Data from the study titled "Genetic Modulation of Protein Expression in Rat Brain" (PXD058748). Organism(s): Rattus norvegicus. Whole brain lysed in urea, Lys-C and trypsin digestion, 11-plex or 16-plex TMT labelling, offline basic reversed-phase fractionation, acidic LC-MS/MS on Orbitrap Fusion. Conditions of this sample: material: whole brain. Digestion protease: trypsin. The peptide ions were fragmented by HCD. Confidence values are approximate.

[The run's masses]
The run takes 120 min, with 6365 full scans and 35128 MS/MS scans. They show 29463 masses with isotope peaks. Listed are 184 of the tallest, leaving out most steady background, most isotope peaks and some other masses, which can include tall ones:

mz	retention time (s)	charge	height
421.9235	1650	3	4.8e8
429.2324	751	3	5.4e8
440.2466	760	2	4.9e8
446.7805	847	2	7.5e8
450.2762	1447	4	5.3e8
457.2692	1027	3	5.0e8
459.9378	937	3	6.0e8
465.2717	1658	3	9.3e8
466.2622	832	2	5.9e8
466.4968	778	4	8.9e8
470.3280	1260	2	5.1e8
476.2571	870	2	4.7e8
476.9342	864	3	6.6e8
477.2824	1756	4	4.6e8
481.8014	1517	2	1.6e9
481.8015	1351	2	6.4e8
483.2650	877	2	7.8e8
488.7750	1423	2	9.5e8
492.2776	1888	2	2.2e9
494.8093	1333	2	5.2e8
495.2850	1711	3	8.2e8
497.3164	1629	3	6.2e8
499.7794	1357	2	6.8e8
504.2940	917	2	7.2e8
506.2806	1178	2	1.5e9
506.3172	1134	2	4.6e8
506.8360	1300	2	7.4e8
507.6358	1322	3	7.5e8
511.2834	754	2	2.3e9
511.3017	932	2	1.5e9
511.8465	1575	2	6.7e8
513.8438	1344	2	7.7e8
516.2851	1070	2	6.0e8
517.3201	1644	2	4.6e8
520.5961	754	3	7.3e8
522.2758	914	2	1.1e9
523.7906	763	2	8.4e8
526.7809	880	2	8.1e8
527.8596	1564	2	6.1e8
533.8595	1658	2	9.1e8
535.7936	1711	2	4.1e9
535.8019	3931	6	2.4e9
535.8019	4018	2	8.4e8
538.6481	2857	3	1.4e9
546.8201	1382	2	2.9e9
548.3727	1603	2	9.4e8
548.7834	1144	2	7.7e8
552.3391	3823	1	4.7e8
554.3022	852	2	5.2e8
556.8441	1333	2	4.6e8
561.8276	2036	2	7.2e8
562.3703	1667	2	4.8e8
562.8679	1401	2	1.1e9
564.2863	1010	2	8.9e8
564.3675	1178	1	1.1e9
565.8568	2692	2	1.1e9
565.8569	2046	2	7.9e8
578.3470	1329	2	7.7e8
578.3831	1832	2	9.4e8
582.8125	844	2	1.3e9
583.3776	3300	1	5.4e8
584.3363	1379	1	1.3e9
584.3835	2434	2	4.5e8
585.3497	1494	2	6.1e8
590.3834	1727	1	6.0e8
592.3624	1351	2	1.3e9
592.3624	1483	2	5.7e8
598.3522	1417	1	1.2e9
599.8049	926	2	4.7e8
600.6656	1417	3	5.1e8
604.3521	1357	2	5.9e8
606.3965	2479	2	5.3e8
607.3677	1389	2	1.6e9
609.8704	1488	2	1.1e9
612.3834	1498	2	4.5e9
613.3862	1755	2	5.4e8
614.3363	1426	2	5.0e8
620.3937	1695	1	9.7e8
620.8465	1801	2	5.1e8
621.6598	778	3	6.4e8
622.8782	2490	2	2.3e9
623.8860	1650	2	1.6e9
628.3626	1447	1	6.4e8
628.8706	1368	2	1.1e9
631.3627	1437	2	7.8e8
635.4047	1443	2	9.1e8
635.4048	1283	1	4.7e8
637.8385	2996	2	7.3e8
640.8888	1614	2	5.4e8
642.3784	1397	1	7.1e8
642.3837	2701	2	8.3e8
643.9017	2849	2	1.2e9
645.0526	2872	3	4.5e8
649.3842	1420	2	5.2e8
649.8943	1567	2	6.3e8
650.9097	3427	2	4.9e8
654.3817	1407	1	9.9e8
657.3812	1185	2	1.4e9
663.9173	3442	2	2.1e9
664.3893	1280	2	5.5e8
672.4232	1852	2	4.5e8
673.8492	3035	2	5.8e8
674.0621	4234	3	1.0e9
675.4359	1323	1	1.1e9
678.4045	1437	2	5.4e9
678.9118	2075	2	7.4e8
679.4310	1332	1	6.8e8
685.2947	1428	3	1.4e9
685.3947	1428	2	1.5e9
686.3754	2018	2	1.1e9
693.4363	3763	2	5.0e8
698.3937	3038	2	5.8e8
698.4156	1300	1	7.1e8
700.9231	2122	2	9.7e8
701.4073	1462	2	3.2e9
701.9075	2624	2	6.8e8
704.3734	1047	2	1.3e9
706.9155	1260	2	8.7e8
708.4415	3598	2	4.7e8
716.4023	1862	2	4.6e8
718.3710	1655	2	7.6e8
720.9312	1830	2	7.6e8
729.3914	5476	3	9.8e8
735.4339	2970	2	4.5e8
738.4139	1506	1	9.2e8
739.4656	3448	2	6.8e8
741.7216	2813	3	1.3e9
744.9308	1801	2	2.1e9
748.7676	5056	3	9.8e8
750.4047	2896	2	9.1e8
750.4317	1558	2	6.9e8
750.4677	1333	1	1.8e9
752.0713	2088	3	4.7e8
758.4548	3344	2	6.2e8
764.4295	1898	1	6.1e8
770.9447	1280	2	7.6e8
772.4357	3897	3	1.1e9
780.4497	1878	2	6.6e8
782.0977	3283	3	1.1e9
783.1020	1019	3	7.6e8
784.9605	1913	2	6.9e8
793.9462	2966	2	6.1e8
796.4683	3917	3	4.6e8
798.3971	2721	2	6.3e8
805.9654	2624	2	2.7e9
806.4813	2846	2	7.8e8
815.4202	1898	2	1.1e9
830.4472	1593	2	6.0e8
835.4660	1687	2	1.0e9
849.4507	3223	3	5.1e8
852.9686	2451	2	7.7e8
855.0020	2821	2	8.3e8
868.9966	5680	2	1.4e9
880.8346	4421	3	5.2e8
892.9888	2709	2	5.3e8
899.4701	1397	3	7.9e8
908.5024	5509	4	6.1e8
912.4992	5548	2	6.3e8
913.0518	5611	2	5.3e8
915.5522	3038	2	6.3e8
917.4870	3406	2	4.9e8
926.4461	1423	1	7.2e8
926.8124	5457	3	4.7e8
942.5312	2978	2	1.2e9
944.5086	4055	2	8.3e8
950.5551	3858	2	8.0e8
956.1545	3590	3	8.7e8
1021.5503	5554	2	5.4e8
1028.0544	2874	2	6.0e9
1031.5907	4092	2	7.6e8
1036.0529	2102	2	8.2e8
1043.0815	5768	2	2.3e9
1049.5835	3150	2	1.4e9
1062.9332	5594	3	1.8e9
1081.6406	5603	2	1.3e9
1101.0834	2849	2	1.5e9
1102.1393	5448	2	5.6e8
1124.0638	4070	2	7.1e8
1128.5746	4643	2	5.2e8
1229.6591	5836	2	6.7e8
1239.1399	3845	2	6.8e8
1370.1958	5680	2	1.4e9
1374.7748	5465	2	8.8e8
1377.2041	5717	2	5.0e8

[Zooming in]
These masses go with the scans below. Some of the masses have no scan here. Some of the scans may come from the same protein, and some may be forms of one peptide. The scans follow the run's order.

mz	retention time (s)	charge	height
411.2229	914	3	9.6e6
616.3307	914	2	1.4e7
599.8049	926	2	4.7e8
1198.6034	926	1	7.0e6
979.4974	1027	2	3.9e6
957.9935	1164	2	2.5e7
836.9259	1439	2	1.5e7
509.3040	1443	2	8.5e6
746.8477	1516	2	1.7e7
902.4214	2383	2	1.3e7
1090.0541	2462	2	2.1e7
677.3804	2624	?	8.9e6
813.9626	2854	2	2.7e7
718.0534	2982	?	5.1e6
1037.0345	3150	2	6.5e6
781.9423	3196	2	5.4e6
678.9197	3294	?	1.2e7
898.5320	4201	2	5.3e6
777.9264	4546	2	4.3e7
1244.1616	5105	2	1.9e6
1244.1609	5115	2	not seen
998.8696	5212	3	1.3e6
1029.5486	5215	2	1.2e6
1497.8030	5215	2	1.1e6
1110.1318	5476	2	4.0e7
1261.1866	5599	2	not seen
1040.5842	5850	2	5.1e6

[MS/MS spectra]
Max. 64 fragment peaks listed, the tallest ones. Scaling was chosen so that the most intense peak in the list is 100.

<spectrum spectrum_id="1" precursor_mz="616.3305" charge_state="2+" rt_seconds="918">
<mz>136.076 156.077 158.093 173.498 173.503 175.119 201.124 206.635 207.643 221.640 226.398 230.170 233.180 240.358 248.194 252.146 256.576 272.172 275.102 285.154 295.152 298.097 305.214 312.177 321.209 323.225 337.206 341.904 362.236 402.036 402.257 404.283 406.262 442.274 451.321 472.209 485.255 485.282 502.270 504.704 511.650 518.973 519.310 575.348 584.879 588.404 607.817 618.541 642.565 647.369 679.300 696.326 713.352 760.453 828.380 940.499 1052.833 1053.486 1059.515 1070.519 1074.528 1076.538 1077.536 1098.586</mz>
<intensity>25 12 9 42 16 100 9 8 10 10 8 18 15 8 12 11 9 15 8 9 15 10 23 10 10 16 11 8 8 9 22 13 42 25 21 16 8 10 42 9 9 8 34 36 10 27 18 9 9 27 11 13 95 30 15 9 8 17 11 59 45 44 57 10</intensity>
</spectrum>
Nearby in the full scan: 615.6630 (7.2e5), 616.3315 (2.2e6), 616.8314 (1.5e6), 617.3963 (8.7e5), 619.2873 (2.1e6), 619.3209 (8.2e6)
Best match: (tmtpro)-VDQIC(cam)HR
Probability correct: 0.98
Alternatives: none in contention
Protein: SUMO-activating enzyme subunit 1 (Sae1, Q6AXQ0)
Interpreted peaks: 175.119 [y1], 312.177 [y2], 472.209 [y3], 713.352 [y5], 828.380 [y6], 404.283 [b1], 519.310 [b2], 647.369 [b3], 760.453 [b4], 158.093 [y1-17], 295.152 [y2-17], 696.326 [y5-17], 607.817 [p-17^2], 305.214 [tag ion]

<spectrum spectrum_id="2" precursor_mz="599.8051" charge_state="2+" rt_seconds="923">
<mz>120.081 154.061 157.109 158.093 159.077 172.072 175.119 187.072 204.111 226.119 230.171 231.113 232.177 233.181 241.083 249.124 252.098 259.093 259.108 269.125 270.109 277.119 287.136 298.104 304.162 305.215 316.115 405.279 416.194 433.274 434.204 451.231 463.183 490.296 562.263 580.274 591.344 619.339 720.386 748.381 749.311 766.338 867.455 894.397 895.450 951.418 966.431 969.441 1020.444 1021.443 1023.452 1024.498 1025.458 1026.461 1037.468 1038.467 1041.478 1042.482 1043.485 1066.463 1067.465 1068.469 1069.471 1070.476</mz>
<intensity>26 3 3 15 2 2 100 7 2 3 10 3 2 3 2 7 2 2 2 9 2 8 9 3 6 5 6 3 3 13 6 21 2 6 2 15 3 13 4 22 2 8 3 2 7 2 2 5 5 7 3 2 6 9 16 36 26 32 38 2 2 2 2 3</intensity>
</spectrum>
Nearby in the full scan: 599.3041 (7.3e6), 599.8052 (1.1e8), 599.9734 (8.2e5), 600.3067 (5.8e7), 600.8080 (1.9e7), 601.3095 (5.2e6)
Best match: (tmtpro)-QGEEFER
Probability correct: 0.99
Alternatives: none in contention
Protein: Adenylate kinase isoenzyme 1 (Ak1, P39069)
Interpreted peaks: 175.119 [y1], 304.162 [y2], 451.231 [y3], 580.274 [y4], 766.338 [y6], 433.274 [b1], 490.296 [b2], 619.339 [b3], 748.381 [b4], 895.450 [b5], 1024.498 [b6], 157.109 [y1-18], 158.093 [y1-17], 287.136 [y2-17], 434.204 [y3-17], 562.263 [y4-18], 749.311 [y6-17], 405.279 [a1], 591.344 [a3], 720.386 [a4], 867.455 [a5], 159.077 [internal-GE-28], 187.072 [internal-GE], 241.083 [internal-EE-18], 249.124 [internal-EF-28], 259.093 [internal-EE], 259.108 [internal-EF-18], 277.119 [internal-EF], 298.104 [internal-GEE-18], 316.115 [internal-GEE], 463.183 [internal-GEEF], 120.081 [imm(F)], 305.215 [tag ion]

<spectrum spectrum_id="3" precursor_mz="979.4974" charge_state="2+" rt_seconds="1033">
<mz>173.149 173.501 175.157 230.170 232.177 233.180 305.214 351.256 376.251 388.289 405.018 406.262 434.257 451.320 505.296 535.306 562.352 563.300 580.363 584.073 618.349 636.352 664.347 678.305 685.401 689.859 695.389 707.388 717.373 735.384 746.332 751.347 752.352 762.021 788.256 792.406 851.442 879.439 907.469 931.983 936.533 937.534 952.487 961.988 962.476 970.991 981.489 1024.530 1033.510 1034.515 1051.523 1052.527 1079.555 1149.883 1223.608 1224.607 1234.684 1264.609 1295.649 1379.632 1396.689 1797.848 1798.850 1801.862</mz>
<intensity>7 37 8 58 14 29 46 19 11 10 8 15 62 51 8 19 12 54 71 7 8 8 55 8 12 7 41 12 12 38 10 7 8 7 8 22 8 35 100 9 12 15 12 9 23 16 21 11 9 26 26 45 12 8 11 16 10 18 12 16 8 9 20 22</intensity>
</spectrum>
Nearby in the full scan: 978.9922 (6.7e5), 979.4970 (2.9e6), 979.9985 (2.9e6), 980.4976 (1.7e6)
Best match: (tmtpro)-EETAGSTAPDDEK(tmtpro)
Probability correct: 0.99
Alternatives: none in contention
Protein: Biorientation of chromosomes in cell division 1-like 1 (Bod1l1, M0RC54)
Interpreted peaks: 451.320 [y1], 580.363 [y2], 695.389 [y3], 907.469 [y5], 1079.555 [y7], 1223.608 [y9], 434.257 [b1], 563.300 [b2], 664.347 [b3], 735.384 [b4], 792.406 [b5], 879.439 [b6], 1051.523 [b8], 562.352 [y2-18], 717.373 [b4-18], 962.476 [b7-18], 1033.510 [b8-18], 406.262 [a1], 535.306 [a2], 636.352 [a3], 707.388 [a4], 851.442 [a6], 970.991 [p-17^2], 305.214 [tag ion], 1224.607 [y9 isotope]

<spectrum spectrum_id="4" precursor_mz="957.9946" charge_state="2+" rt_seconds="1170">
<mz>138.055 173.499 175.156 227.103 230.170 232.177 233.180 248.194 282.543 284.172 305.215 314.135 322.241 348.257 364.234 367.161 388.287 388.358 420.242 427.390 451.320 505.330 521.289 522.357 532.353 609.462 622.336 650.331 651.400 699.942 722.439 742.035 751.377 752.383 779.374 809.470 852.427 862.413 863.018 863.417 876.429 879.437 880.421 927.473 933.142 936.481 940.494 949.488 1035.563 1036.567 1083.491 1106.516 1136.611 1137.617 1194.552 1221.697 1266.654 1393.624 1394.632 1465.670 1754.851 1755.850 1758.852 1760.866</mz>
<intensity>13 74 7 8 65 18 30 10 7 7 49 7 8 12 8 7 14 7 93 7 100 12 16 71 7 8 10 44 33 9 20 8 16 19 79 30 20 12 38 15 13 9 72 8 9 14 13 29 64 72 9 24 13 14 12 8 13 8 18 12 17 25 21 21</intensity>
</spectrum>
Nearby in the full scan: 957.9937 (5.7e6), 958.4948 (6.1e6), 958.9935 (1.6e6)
Best match: (tmtpro)-DTEETPESAEAK(tmtpro)
Probability correct: 0.99
Alternatives: none in contention
Protein: Protein phosphatase 6, regulatory subunit 3 (Ppp6r3, A0ABK0LZ23)
Interpreted peaks: 451.320 [y1], 522.357 [y2], 651.400 [y3], 722.439 [y4], 809.470 [y5], 1035.563 [y7], 1136.611 [y8], 420.242 [b1], 521.289 [b2], 650.331 [b3], 779.374 [b4], 880.421 [b5], 1106.516 [b7], 1393.624 [b10], 505.330 [y2-17], 862.413 [b5-18], 622.336 [a3], 751.377 [a4], 852.427 [a5], 949.488 [p-17^2], 227.103 [internal-PE], 314.135 [internal-PES], 305.215 [tag ion], 1036.567 [y7 isotope], 1137.617 [y8 isotope]

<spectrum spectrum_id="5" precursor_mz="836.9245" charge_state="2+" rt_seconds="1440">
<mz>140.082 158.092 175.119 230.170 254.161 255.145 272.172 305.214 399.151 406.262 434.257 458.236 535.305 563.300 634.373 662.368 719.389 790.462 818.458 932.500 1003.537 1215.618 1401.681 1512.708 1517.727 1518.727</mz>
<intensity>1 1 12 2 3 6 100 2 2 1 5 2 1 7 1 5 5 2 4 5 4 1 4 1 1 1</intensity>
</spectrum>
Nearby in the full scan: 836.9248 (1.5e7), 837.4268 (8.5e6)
Best match: (tmtpro)-EEVGVNAPDADPR
Probability correct: 0.99
Alternatives: none in contention
Protein: TP53-binding protein 1 (Tp53bp1, F1M842)
Interpreted peaks: 175.119 [y1], 272.172 [y2], 458.236 [y4], 434.257 [b1], 563.300 [b2], 662.368 [b3], 719.389 [b4], 818.458 [b5], 932.500 [b6], 1003.537 [b7], 1215.618 [b9], 1401.681 [b11], 158.092 [y1-17], 254.161 [y2-18], 255.145 [y2-17], 406.262 [a1], 535.305 [a2], 634.373 [a3], 790.462 [a5], 399.151 [internal-PDAD], 305.214 [tag ion]

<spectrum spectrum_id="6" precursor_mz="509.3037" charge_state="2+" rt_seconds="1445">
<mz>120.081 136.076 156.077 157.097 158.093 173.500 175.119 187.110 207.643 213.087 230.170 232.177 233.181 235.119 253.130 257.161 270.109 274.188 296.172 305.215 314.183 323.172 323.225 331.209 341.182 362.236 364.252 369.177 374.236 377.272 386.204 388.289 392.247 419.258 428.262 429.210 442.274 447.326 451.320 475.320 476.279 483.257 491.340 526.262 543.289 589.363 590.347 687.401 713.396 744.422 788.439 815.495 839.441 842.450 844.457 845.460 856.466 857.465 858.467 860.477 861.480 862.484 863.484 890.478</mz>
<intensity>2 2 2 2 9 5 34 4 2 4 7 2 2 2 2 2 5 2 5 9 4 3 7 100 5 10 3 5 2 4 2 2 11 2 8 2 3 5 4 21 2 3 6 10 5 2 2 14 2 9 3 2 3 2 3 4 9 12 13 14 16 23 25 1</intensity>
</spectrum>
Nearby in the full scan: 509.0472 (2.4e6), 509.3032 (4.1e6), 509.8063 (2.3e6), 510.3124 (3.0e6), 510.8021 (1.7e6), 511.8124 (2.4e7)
Best match: (tmtpro)-GLPDGVR
Probability correct: 0.90
Alternatives: none in contention
Protein: Protein phosphatase 6, regulatory subunit 3 (Ppp6r3, A0ABK0LZ23)
Interpreted peaks: 175.119 [y1], 274.188 [y2], 331.209 [y3], 543.289 [y5], 362.236 [b1], 475.320 [b2], 687.401 [b4], 744.422 [b5], 158.093 [y1-17], 257.161 [y2-17], 314.183 [y3-17], 429.210 [y4-17], 526.262 [y5-17], 447.326 [a2], 157.097 [internal-GV], 213.087 [internal-PD], 270.109 [internal-PDG], 369.177 [internal-PDGV], 305.215 [tag ion]

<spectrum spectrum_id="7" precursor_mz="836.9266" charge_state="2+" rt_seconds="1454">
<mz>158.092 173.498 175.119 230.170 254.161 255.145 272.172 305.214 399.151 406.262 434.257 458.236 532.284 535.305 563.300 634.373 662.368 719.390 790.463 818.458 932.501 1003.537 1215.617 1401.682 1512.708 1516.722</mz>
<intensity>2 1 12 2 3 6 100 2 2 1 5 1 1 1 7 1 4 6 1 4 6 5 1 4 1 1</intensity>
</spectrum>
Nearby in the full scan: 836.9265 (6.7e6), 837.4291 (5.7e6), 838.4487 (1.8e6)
The same precursor as scan 5 and at about the same time. Recurring here: that scan's b5, b6, b7, b9, b11, y1, y2 and y4.
Best match: (tmtpro)-EEVGVNAPDADPR
Probability correct: 0.99
Alternatives: none in contention
Protein: TP53-binding protein 1 (Tp53bp1, F1M842)
Interpreted peaks: 175.119 [y1], 272.172 [y2], 458.236 [y4], 434.257 [b1], 563.300 [b2], 662.368 [b3], 719.390 [b4], 818.458 [b5], 932.501 [b6], 1003.537 [b7], 1215.617 [b9], 1401.682 [b11], 158.092 [y1-17], 254.161 [y2-18], 255.145 [y2-17], 406.262 [a1], 535.305 [a2], 634.373 [a3], 790.463 [a5], 399.151 [internal-PDAD], 305.214 [tag ion]

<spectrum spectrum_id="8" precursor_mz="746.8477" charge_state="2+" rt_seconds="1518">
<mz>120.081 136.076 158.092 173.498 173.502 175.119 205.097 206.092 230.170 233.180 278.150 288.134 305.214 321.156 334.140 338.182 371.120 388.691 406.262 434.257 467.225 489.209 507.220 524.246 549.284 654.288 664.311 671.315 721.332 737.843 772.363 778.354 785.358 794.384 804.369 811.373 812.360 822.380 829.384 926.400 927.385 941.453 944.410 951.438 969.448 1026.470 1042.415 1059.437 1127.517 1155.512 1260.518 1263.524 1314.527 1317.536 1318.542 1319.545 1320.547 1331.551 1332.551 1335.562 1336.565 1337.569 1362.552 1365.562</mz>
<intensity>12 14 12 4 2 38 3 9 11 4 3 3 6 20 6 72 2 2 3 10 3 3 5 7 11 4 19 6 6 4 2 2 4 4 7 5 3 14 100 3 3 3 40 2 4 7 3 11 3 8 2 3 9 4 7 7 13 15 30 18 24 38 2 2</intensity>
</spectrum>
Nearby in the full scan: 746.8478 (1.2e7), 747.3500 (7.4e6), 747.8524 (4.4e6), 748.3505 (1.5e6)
Best match: (tmtpro)-EDDGTFGEYR
Probability correct: 0.99
Alternatives: none in contention
Protein: Neuronal cell adhesion molecule (Nrcam, A0ABK0LAY2)
Interpreted peaks: 175.119 [y1], 338.182 [y2], 467.225 [y3], 524.246 [y4], 671.315 [y5], 772.363 [y6], 829.384 [y7], 944.410 [y8], 1059.437 [y9], 434.257 [b1], 549.284 [b2], 664.311 [b3], 721.332 [b4], 822.380 [b5], 969.448 [b6], 1026.470 [b7], 1155.512 [b8], 158.092 [y1-17], 321.156 [y2-17], 507.220 [y4-17], 654.288 [y5-17], 811.373 [y7-18], 812.360 [y7-17], 926.400 [y8-18], 927.385 [y8-17], 1042.415 [y9-17], 804.369 [b5-18], 951.438 [b6-18], 406.262 [a1], 794.384 [a5], 941.453 [a6], 1127.517 [a8], 737.843 [p-18^2], 205.097 [internal-FG], 334.140 [internal-FGE], 120.081 [imm(F)], 136.076 [imm(Y)], 305.214 [tag ion]

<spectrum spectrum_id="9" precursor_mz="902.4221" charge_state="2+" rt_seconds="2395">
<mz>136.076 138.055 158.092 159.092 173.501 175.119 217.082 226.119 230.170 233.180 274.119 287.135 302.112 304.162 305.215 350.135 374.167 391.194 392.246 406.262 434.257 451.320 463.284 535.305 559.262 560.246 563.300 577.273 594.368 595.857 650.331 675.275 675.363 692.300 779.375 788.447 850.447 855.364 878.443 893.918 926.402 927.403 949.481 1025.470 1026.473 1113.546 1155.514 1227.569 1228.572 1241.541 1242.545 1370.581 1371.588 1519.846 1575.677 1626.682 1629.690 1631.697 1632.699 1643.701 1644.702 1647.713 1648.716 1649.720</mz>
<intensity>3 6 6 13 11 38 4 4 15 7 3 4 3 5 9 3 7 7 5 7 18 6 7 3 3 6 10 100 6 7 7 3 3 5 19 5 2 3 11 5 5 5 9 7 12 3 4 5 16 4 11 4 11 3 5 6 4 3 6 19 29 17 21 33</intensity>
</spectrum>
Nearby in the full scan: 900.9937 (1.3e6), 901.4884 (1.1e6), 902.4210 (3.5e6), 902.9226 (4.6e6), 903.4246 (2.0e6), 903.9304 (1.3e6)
Best match: (tmtpro)-EESEVAYDWSER
Probability correct: 0.99
Alternatives: none in contention
Protein: Dystonin (Dst, A0ABK0LDQ5)
Interpreted peaks: 175.119 [y1], 304.162 [y2], 391.194 [y3], 577.273 [y4], 692.300 [y5], 855.364 [y6], 926.402 [y7], 1025.470 [y8], 1241.541 [y10], 1370.581 [y11], 434.257 [b1], 563.300 [b2], 650.331 [b3], 779.375 [b4], 878.443 [b5], 949.481 [b6], 1227.569 [b8], 158.092 [y1-17], 287.135 [y2-17], 374.167 [y3-17], 559.262 [y4-18], 560.246 [y4-17], 675.275 [y5-17], 406.262 [a1], 535.305 [a2], 850.447 [a5], 217.082 [internal-ES], 274.119 [internal-WS], 302.112 [internal-DW], 350.135 [internal-AYD], 136.076 [imm(Y)], 159.092 [imm(W)], 305.215 [tag ion], 927.403 [y7 isotope]

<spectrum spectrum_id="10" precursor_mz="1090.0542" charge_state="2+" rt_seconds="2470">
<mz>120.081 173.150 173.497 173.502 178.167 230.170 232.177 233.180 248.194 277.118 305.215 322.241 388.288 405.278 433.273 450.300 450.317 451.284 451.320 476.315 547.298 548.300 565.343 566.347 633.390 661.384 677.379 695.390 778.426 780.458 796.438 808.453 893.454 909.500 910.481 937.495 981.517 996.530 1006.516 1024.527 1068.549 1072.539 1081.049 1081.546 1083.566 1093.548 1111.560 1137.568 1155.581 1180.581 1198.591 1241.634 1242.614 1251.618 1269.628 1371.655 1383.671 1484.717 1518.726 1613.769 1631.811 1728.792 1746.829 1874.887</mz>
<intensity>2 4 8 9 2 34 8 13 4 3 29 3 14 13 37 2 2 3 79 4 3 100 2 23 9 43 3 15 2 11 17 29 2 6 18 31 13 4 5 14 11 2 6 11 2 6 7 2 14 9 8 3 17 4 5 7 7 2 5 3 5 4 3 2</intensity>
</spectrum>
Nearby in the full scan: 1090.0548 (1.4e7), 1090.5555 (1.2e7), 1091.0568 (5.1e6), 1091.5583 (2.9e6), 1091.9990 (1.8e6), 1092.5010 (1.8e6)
Best match: (tmtpro)-QDLFESSSANTEDK(tmtpro)
Probability correct: 0.99
Alternatives: none in contention
Protein: Protein phosphatase 6, regulatory subunit 3 (Ppp6r3, A0ABK0LZ23)
Interpreted peaks: 451.320 [y1], 566.347 [y2], 695.390 [y3], 796.438 [y4], 910.481 [y5], 981.517 [y6], 1068.549 [y7], 1155.581 [y8], 1242.614 [y9], 1371.655 [y10], 1518.726 [y11], 1631.811 [y12], 1746.829 [y13], 433.273 [b1], 548.300 [b2], 661.384 [b3], 808.453 [b4], 937.495 [b5], 1024.527 [b6], 1111.560 [b7], 1198.591 [b8], 1269.628 [b9], 1383.671 [b10], 1484.717 [b11], 1613.769 [b12], 1728.792 [b13], 677.379 [y3-18], 778.426 [y4-18], 893.454 [y5-17], 1137.568 [y8-18], 1006.516 [b6-18], 1093.548 [b7-18], 1180.581 [b8-18], 1251.618 [b9-18], 405.278 [a1], 633.390 [a3], 780.458 [a4], 909.500 [a5], 996.530 [a6], 1083.566 [a7], 1241.634 [a9], 1081.049 [p-18^2], 1081.546 [p-17^2], 277.118 [internal-FE], 120.081 [imm(F)], 305.215 [tag ion]

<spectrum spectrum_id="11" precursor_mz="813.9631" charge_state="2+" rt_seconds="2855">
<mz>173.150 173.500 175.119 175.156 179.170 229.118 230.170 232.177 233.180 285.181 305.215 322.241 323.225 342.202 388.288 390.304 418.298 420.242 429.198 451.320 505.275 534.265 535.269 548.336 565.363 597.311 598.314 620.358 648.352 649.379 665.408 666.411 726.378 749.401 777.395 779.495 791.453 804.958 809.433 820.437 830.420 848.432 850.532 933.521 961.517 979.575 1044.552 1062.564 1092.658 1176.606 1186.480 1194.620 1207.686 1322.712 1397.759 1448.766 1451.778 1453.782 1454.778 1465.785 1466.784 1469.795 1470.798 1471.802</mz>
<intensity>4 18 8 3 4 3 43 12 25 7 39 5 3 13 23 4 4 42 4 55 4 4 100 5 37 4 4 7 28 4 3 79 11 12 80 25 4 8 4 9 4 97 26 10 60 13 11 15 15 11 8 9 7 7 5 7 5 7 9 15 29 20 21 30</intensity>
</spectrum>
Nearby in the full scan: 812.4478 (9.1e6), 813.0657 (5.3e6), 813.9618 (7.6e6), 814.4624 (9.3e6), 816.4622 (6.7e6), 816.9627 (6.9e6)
Best match: (tmtpro)-DDLEAITNK(tmtpro)
Probability correct: 0.99
Alternatives: none in contention
Protein: Dystonin (Dst, A0ABK0LDQ5)
Interpreted peaks: 451.320 [y1], 565.363 [y2], 666.411 [y3], 779.495 [y4], 850.532 [y5], 979.575 [y6], 1092.658 [y7], 1207.686 [y8], 420.242 [b1], 535.269 [b2], 648.352 [b3], 777.395 [b4], 848.432 [b5], 961.517 [b6], 1062.564 [b7], 1176.606 [b8], 548.336 [y2-17], 649.379 [y3-17], 830.420 [b5-18], 1044.552 [b7-18], 620.358 [a3], 749.401 [a4], 820.437 [a5], 933.521 [a6], 804.958 [p-18^2], 229.118 [internal-DL], 429.198 [internal-DLEA], 305.215 [tag ion]

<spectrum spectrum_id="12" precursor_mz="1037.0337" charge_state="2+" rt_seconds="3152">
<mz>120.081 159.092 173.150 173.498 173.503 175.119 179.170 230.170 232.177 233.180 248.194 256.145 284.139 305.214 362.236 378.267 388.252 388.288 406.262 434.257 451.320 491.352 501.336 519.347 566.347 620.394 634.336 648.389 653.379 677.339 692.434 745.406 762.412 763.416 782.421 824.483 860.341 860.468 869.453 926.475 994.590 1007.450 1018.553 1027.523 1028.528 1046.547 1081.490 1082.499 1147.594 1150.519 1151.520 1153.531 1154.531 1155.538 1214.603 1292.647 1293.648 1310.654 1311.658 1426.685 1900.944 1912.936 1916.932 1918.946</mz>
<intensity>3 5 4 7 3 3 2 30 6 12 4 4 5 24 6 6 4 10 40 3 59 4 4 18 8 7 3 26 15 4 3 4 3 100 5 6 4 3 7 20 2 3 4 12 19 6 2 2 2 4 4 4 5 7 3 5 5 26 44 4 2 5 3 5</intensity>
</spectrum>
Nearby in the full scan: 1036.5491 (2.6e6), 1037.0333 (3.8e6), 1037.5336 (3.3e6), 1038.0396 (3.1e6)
Best match: (tmtpro)-TLEDPWTGSESDK(tmtpro)
Probability correct: 0.99
Alternatives: none in contention
Protein: DnaJ homolog subfamily C member 16 (Dnajc16, Q5FVM7)
Interpreted peaks: 451.320 [y1], 566.347 [y2], 653.379 [y3], 782.421 [y4], 869.453 [y5], 926.475 [y6], 1027.523 [y7], 1310.654 [y9], 406.262 [b1], 519.347 [b2], 648.389 [b3], 763.416 [b4], 860.468 [b5], 1046.547 [b6], 1147.594 [b7], 1292.647 [y9-18], 501.336 [b2-18], 745.406 [b4-18], 378.267 [a1], 491.352 [a2], 620.394 [a3], 1018.553 [a6], 1028.528 [p-17^2], 256.145 [internal-PW-28], 284.139 [internal-PW], 159.092 [imm(W)], 305.214 [tag ion], 1293.648 [y9-18 isotope]

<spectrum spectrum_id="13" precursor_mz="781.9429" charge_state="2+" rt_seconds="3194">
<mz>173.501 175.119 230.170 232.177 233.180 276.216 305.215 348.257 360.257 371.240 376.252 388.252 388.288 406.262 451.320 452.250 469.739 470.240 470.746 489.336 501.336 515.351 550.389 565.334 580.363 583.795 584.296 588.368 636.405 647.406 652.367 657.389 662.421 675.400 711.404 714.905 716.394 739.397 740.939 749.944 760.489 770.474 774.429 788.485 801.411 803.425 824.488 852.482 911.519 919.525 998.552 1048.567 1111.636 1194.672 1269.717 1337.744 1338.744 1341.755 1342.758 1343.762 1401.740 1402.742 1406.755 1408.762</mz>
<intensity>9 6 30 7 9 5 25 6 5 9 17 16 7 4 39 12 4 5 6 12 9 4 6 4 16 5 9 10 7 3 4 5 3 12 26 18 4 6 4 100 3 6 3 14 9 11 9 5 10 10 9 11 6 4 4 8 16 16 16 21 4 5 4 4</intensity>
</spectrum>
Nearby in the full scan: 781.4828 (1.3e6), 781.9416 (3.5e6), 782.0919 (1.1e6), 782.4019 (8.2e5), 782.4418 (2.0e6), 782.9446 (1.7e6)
Best match: (tmtpro)-M(ox)LSSIMEK(tmtpro)
Probability correct: 0.99
Alternatives: none in contention
Protein: Adenylate kinase isoenzyme 1 (Ak1, P39069)
Interpreted peaks: 451.320 [y1], 580.363 [y2], 711.404 [y3], 824.488 [y4], 911.519 [y5], 998.552 [y6], 1111.636 [y7], 452.250 [b1], 565.334 [b2], 652.367 [b3], 739.397 [b4], 852.482 [b5], 501.336 [b2-64], 588.368 [b3-64], 675.400 [b4-64], 788.485 [b5-64], 919.525 [b6-64], 1048.567 [b7-64], 749.944 [p-64^2], 305.215 [tag ion]

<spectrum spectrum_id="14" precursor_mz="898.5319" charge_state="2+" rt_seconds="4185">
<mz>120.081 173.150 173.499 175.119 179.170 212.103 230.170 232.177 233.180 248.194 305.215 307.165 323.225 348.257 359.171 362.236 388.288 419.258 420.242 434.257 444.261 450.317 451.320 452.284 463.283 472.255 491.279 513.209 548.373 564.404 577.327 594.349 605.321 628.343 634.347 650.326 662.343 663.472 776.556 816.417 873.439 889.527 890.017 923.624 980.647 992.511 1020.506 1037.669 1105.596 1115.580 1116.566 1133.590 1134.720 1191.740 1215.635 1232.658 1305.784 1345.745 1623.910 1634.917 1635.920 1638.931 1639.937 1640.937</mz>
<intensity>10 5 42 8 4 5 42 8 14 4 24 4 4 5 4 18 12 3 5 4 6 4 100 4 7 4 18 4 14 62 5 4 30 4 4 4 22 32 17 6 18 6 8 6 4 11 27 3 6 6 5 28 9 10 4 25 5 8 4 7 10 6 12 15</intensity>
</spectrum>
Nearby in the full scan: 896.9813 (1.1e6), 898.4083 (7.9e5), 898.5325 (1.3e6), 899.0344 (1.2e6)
Best match: (tmtpro)-GENGPGGFIVLK(tmtpro)
Probability correct: 0.99
Alternatives: none in contention
Protein: StAR-related lipid transfer protein 3 (Stard3, A0A9K3Y7H2)
Interpreted peaks: 451.320 [y1], 564.404 [y2], 663.472 [y3], 776.556 [y4], 923.624 [y5], 980.647 [y6], 1037.669 [y7], 1134.720 [y8], 1191.740 [y9], 1305.784 [y10], 362.236 [b1], 491.279 [b2], 605.321 [b3], 662.343 [b4], 816.417 [b6], 873.439 [b7], 1020.506 [b8], 1133.590 [b9], 1232.658 [b10], 1345.745 [b11], 1115.580 [b9-18], 1116.566 [b9-17], 1215.635 [b10-17], 463.283 [a2], 577.327 [a3], 634.347 [a4], 992.511 [a8], 1105.596 [a9], 889.527 [p-18^2], 890.017 [p-17^2], 212.103 [internal-GPG], 359.171 [internal-PGGF], 472.255 [internal-PGGFI], 120.081 [imm(F)], 305.215 [tag ion]

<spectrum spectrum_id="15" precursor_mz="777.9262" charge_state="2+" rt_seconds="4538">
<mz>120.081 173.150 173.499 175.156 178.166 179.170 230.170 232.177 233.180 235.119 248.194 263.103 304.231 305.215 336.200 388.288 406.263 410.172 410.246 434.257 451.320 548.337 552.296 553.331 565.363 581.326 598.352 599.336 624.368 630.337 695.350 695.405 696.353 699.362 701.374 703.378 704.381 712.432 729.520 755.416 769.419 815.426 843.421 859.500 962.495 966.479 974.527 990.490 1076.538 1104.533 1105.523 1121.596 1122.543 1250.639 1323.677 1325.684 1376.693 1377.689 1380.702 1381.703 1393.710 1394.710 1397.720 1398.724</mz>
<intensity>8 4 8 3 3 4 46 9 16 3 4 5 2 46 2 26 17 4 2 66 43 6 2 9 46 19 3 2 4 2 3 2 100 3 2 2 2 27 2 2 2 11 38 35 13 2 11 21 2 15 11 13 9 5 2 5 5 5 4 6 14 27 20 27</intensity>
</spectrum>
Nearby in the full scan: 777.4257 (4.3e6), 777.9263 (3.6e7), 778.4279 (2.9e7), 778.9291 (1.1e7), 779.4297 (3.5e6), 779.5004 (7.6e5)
Best match: (tmtpro)-EFDFFNK(tmtpro)
Probability correct: 0.99
Alternatives: none in contention
Protein: Phosphatidylinositol 4-kinase alpha (Pi4ka, O08662)
Interpreted peaks: 451.320 [y1], 565.363 [y2], 712.432 [y3], 859.500 [y4], 974.527 [y5], 1121.596 [y6], 434.257 [b1], 581.326 [b2], 696.353 [b3], 843.421 [b4], 990.490 [b5], 1104.533 [b6], 548.337 [y2-17], 695.405 [y3-17], 552.296 [y6-18^2], 406.263 [a1], 553.331 [a2], 815.426 [a4], 962.495 [a5], 1076.538 [a6], 769.419 [p-17^2], 263.103 [internal-FD], 410.172 [internal-FDF], 120.081 [imm(F)], 305.215 [tag ion]

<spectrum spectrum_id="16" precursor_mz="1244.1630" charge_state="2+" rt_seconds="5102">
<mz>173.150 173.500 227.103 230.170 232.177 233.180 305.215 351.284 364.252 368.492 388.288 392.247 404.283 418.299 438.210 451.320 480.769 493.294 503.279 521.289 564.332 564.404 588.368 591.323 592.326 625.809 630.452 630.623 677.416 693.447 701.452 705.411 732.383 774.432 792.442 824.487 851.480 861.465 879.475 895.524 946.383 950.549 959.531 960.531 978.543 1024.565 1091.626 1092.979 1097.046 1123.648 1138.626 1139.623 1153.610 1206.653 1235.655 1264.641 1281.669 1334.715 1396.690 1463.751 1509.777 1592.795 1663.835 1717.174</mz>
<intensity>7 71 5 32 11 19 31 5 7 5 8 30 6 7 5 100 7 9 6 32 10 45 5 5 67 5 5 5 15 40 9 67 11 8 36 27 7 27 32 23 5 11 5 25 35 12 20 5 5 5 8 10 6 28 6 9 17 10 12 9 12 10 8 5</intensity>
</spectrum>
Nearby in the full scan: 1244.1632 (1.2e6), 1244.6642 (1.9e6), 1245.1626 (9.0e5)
Best match: (tmtpro)-SEALSSVLDQEEAMEIK(tmtpro)
Probability correct: 0.99
Alternatives: none in contention
Protein: TP53-binding protein 1 (Tp53bp1, F1M842)
Interpreted peaks: 451.320 [y1], 564.404 [y2], 693.447 [y3], 824.487 [y4], 895.524 [y5], 1024.565 [y6], 1153.610 [y7], 1281.669 [y8], 1396.690 [y9], 1509.777 [y10], 392.247 [b1], 521.289 [b2], 592.326 [b3], 705.411 [b4], 792.442 [b5], 879.475 [b6], 978.543 [b7], 1091.626 [b8], 1206.653 [b9], 1334.715 [b10], 1463.751 [b11], 1592.795 [b12], 1663.835 [b13], 1264.641 [y8-17], 503.279 [b2-18], 774.432 [b5-18], 861.465 [b6-18], 960.531 [b7-18], 364.252 [a1], 493.294 [a2], 564.332 [a3], 677.416 [a4], 851.480 [a6], 950.549 [a7], 1235.655 [p-17^2], 305.215 [tag ion]

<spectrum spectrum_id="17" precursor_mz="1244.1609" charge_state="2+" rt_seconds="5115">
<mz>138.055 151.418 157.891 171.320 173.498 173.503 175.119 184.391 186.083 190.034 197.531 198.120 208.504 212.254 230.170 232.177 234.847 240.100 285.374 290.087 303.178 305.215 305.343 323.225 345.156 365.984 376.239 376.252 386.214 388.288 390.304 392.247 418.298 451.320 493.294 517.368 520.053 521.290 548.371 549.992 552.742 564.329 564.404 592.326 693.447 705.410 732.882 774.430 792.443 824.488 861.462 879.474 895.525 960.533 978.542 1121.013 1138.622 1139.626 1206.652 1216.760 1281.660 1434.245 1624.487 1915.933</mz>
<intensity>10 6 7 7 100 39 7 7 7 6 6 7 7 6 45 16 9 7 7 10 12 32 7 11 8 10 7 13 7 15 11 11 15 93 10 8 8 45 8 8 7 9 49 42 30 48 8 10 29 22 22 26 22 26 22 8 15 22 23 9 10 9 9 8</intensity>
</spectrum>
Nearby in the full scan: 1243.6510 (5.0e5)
The same precursor as scan 16 and at about the same time. The peaks in common include scan 16's b7, b9, y1, y2, y3, y4, y5 and y8.
Best match: (tmtpro)-SEALSSVLDQEEAMEIK(tmtpro)
Probability correct: 0.99
Alternatives: none in contention
Protein: TP53-binding protein 1 (Tp53bp1, F1M842)
Interpreted peaks: 451.320 [y1], 564.404 [y2], 693.447 [y3], 824.488 [y4], 895.525 [y5], 1281.660 [y8], 392.247 [b1], 521.290 [b2], 592.326 [b3], 705.410 [b4], 792.443 [b5], 879.474 [b6], 978.542 [b7], 1206.652 [b9], 774.430 [b5-18], 861.462 [b6-18], 960.533 [b7-18], 493.294 [a2], 564.329 [a3], 305.215 [tag ion]

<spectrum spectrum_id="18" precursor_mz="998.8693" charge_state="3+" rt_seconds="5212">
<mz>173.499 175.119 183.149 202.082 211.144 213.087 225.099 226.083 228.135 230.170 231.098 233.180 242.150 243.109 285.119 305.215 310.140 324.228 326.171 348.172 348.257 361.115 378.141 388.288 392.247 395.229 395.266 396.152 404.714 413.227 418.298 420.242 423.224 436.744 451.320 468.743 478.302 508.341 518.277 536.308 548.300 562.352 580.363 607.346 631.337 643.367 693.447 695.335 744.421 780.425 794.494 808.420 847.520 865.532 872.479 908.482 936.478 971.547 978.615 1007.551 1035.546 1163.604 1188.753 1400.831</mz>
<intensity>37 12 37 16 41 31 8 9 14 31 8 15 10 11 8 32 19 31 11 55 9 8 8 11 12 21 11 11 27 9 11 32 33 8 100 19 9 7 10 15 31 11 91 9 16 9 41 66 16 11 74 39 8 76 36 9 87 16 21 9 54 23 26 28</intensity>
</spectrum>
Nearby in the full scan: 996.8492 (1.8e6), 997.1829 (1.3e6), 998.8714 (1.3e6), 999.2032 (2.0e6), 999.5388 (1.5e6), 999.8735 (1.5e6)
Best match: (tmtpro)-DQM(ox)LQVQNSTEPDPLLATLEK(tmtpro)
Probability correct: 0.99
Alternatives: none in contention
Protein: Protein phosphatase 6, regulatory subunit 3 (Ppp6r3, A0ABK0LZ23)
Interpreted peaks: 451.320 [y1], 580.363 [y2], 693.447 [y3], 794.494 [y4], 865.532 [y5], 978.615 [y6], 1188.753 [y8], 1400.831 [y10], 420.242 [b1], 548.300 [b2], 695.335 [b3], 808.420 [b4], 936.478 [b5], 1035.546 [b6], 1163.604 [b7], 562.352 [y2-18], 847.520 [y5-18], 631.337 [b3-64], 744.421 [b4-64], 872.479 [b5-64], 971.547 [b6-64], 392.247 [a1], 780.425 [a4], 908.482 [a5], 1007.551 [a6], 183.149 [internal-PL-28], 202.082 [internal-NS], 211.144 [internal-PL], 213.087 [internal-PD], 228.135 [internal-QV], 231.098 [internal-TE], 242.150 [internal-LQ], 243.109 [internal-QN], 310.140 [internal-PDP], 324.228 [internal-PLL], 326.171 [internal-DPL], 395.266 [internal-PLLA], 423.224 [internal-PDPL], 536.308 [internal-PDPLL], 607.346 [internal-PDPLLA], 305.215 [tag ion]

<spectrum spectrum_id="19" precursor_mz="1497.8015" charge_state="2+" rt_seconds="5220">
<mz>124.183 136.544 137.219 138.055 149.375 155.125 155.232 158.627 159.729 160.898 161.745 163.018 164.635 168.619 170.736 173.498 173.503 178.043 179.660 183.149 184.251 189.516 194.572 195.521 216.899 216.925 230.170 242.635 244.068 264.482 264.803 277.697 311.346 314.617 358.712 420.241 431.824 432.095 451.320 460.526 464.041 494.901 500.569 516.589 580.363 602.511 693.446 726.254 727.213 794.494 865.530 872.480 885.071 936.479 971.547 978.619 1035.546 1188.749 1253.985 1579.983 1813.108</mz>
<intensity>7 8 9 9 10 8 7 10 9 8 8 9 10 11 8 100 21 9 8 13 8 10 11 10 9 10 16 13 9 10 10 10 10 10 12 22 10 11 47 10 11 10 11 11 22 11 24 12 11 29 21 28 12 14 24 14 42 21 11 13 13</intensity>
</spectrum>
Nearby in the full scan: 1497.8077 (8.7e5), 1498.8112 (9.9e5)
Same neutral mass as scan 18, at another charge and at about the same time. The peaks in common include that scan's b6, y1, y2, y3, y4, y5, y6 and y8.
Best match: (tmtpro)-DQM(ox)LQVQNSTEPDPLLATLEK(tmtpro)
Probability correct: 0.99
Alternatives: none in contention
Protein: Protein phosphatase 6, regulatory subunit 3 (Ppp6r3, A0ABK0LZ23)
Interpreted peaks: 451.320 [y1], 580.363 [y2], 693.446 [y3], 794.494 [y4], 865.530 [y5], 978.619 [y6], 1188.749 [y8], 420.241 [b1], 936.479 [b5], 1035.546 [b6], 872.480 [b5-64], 971.547 [b6-64]

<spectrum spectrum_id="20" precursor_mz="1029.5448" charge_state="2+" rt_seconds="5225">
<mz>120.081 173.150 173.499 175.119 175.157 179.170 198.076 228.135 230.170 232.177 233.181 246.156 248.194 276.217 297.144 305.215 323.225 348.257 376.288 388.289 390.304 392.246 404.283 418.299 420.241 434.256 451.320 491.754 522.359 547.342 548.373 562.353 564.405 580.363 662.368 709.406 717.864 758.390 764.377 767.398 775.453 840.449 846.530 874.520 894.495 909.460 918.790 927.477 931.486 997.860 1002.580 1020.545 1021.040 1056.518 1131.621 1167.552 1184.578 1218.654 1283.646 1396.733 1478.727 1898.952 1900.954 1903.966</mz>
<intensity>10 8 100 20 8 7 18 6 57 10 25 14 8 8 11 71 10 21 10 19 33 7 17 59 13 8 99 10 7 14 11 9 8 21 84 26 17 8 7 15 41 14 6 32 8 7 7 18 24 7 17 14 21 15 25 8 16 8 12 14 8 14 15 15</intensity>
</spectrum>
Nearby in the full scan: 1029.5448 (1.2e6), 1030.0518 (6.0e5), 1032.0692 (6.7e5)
Best match: (tmtpro)-LEDLVQESMEEK(tmtpro)
Probability correct: 0.90
Alternatives: none in contention
Protein: Dystonin (Dst, A0ABK0LDQ5)
Interpreted peaks: 451.320 [y1], 580.363 [y2], 709.406 [y3], 840.449 [y4], 927.477 [y5], 1056.518 [y6], 1184.578 [y7], 1283.646 [y8], 1396.733 [y9], 418.299 [b1], 547.342 [b2], 662.368 [b3], 775.453 [b4], 874.520 [b5], 1002.580 [b6], 1131.621 [b7], 1218.654 [b8], 1478.727 [b10], 562.353 [y2-18], 909.460 [y5-18], 1167.552 [y7-17], 390.304 [a1], 846.530 [a5], 1020.545 [p-18^2], 1021.040 [p-17^2], 228.135 [internal-VQ], 305.215 [tag ion]

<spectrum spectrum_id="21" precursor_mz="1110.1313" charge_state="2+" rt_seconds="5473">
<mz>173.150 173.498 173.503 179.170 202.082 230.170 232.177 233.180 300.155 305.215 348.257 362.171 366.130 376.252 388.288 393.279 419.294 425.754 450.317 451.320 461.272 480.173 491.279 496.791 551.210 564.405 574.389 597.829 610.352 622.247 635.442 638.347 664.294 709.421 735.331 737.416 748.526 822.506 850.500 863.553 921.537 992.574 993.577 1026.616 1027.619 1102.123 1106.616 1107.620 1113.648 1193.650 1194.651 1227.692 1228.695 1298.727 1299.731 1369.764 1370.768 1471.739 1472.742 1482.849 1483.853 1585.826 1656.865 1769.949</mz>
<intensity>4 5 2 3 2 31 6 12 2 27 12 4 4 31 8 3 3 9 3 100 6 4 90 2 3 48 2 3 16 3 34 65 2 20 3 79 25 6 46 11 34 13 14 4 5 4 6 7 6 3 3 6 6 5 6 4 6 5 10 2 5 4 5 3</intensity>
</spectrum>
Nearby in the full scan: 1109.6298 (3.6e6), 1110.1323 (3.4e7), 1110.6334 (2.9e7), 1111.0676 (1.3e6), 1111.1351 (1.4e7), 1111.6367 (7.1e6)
Best match: (tmtpro)-ADFVLAANSYDLAIK(tmtpro)
Probability correct: 0.99
Alternatives: none in contention
Protein: Peptidyl-prolyl cis-trans isomerase FKBP8 (Fkbp8, Q3B7U9)
Interpreted peaks: 451.320 [y1], 564.405 [y2], 635.442 [y3], 748.526 [y4], 863.553 [y5], 1026.616 [y6], 1113.648 [y7], 1227.692 [y8], 1298.727 [y9], 1369.764 [y10], 1482.849 [y11], 376.252 [b1], 491.279 [b2], 638.347 [b3], 737.416 [b4], 850.500 [b5], 921.537 [b6], 992.574 [b7], 1106.616 [b8], 1193.650 [b9], 1471.739 [b11], 348.257 [a1], 610.352 [a3], 709.421 [a4], 822.506 [a5], 202.082 [internal-NS], 300.155 [internal-DLA], 362.171 [internal-DFV], 366.130 [internal-SYD], 480.173 [internal-NSYD], 305.215 [tag ion], 993.577 [b7 isotope], 1027.619 [y6 isotope], 1107.620 [b8 isotope], 1194.651 [b9 isotope], 1228.695 [y8 isotope], 1299.731 [y9 isotope]

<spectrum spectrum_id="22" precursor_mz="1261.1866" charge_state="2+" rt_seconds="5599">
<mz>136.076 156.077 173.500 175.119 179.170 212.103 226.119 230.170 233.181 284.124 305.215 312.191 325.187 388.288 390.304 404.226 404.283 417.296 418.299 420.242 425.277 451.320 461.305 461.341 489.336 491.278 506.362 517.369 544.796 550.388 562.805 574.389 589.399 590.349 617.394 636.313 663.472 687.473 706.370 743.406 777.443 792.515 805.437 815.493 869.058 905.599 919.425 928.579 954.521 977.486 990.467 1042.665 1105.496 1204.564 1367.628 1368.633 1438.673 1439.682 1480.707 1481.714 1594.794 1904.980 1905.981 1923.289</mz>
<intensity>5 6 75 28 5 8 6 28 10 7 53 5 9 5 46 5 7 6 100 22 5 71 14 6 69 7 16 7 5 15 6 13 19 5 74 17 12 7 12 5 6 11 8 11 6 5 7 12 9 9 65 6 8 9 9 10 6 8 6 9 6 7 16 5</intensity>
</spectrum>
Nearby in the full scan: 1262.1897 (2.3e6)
Best match: (tmtpro)-IAQPTLLLYVDAGPETMTQR
Probability correct: 0.99
Alternatives: none in contention
Protein: Adenylate kinase isoenzyme 1 (Ak1, P39069)
Interpreted peaks: 175.119 [y1], 404.226 [y3], 636.313 [y5], 919.425 [y8], 990.467 [y9], 1105.496 [y10], 1204.564 [y11], 1367.628 [y12], 1480.707 [y13], 1904.980 [y17], 418.299 [b1], 489.336 [b2], 617.394 [b3], 815.493 [b5], 928.579 [b6], 390.304 [a1], 461.341 [a2], 589.399 [a3], 226.119 [internal-QP], 284.124 [internal-GPE], 312.191 [internal-PTL], 425.277 [internal-PTLL], 136.076 [imm(Y)], 305.215 [tag ion], 1368.633 [y12 isotope], 1481.714 [y13 isotope], 1905.981 [y17 isotope]

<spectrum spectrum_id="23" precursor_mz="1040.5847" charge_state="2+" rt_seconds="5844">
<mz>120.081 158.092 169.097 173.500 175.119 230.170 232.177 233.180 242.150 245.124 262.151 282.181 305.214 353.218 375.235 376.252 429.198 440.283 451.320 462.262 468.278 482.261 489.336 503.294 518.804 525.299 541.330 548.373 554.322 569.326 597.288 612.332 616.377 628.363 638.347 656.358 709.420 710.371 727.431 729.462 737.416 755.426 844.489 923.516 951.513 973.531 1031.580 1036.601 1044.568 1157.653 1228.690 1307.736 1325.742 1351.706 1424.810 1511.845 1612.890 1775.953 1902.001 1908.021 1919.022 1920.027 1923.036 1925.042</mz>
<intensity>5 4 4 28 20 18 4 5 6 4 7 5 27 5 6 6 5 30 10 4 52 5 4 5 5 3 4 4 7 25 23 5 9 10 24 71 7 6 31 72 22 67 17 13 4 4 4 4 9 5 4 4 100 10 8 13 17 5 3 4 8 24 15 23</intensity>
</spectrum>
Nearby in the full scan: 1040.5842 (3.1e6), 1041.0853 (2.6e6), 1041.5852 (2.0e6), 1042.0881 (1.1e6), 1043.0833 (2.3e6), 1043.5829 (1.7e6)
Best match: (tmtpro)-YTSVPALAEDILQLSR
Probability correct: 0.99
Alternatives: none in contention
Protein: Mitoguardin 2 (Miga2, A6JTY1)
Interpreted peaks: 175.119 [y1], 262.151 [y2], 375.235 [y3], 503.294 [y4], 616.377 [y5], 729.462 [y6], 844.489 [y7], 973.531 [y8], 1044.568 [y9], 1157.653 [y10], 1228.690 [y11], 1325.742 [y12], 1424.810 [y13], 1511.845 [y14], 1612.890 [y15], 468.278 [b1], 569.326 [b2], 656.358 [b3], 755.426 [b4], 923.516 [b6], 1036.601 [b7], 1351.706 [b10], 158.092 [y1-17], 245.124 [y2-17], 1307.736 [y12-18], 638.347 [b3-18], 737.416 [b4-18], 440.283 [a1], 541.330 [a2], 628.363 [a3], 727.431 [a4], 1031.580 [p-18^2], 169.097 [internal-PA], 242.150 [internal-LQ], 282.181 [internal-PAL], 353.218 [internal-PALA], 429.198 [internal-LAED], 482.261 [internal-PALAE], 597.288 [internal-PALAED], 305.214 [tag ion]

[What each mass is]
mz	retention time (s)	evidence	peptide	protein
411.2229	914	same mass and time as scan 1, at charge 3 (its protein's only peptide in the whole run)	(tmtpro)-VDQIC(cam)HR	Sae1 (rests on one peptide)
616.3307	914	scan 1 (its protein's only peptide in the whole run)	(tmtpro)-VDQIC(cam)HR	Sae1 (rests on one peptide)
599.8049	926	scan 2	(tmtpro)-QGEEFER	Ak1
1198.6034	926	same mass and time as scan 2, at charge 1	(tmtpro)-QGEEFER	Ak1
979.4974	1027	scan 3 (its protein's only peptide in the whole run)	(tmtpro)-EETAGSTAPDDEK(tmtpro)	Bod1l1 (rests on one peptide)
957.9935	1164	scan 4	(tmtpro)-DTEETPESAEAK(tmtpro)	Ppp6r3
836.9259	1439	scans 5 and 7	(tmtpro)-EEVGVNAPDADPR	Tp53bp1
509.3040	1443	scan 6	(tmtpro)-GLPDGVR	Ppp6r3
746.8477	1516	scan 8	(tmtpro)-EDDGTFGEYR	Nrcam
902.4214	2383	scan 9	(tmtpro)-EESEVAYDWSER	Dst
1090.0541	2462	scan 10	(tmtpro)-QDLFESSSANTEDK(tmtpro)	Ppp6r3
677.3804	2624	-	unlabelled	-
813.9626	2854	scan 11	(tmtpro)-DDLEAITNK(tmtpro)	Dst
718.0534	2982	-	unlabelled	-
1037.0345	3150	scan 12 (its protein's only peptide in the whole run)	(tmtpro)-TLEDPWTGSESDK(tmtpro)	Dnajc16 (rests on one peptide)
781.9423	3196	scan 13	(tmtpro)-M(ox)LSSIMEK(tmtpro)	Ak1
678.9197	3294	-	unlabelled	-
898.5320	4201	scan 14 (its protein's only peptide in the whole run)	(tmtpro)-GENGPGGFIVLK(tmtpro)	Stard3 (rests on one peptide)
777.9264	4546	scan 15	(tmtpro)-EFDFFNK(tmtpro)	Pi4ka
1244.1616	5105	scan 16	(tmtpro)-SEALSSVLDQEEAMEIK(tmtpro)	Tp53bp1
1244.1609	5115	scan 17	(tmtpro)-SEALSSVLDQEEAMEIK(tmtpro)	Tp53bp1
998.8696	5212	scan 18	(tmtpro)-DQM(ox)LQVQNSTEPDPLLATLEK(tmtpro)	Ppp6r3
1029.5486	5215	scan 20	(tmtpro)-LEDLVQESMEEK(tmtpro)	Dst
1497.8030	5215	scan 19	(tmtpro)-DQM(ox)LQVQNSTEPDPLLATLEK(tmtpro)	Ppp6r3
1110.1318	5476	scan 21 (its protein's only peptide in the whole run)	(tmtpro)-ADFVLAANSYDLAIK(tmtpro)	Fkbp8 (rests on one peptide)
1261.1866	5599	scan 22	(tmtpro)-IAQPTLLLYVDAGPETMTQR	Ak1
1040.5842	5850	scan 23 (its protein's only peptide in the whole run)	(tmtpro)-YTSVPALAEDILQLSR	Miga2 (rests on one peptide)

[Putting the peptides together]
- Scans 2, 13 and 22: 3 peptides of Adenylate kinase isoenzyme 1 (Ak1, P39069). These scans cover residues 56-63, 101-107 and 109-128 of its 194 residues.
- Scans 4, 6, 10, 18 and 19: 4 peptides of Protein phosphatase 6, regulatory subunit 3 (Ppp6r3, A0ABK0LZ23). These scans cover residues 224-244, 487-493, 659-672 and 838-849 of its 879 residues.
- Scans 5, 7, 16 and 17: 2 peptides of TP53-binding protein 1 (Tp53bp1, F1M842). These scans cover residues 148-160 and 636-652 of its 1972 residues.
- Scans 9, 11 and 20: 3 peptides of Dystonin (Dst, A0ABK0LDQ5). These scans cover residues 897-908, 1021-1032 and 1299-1307 of its 7678 residues.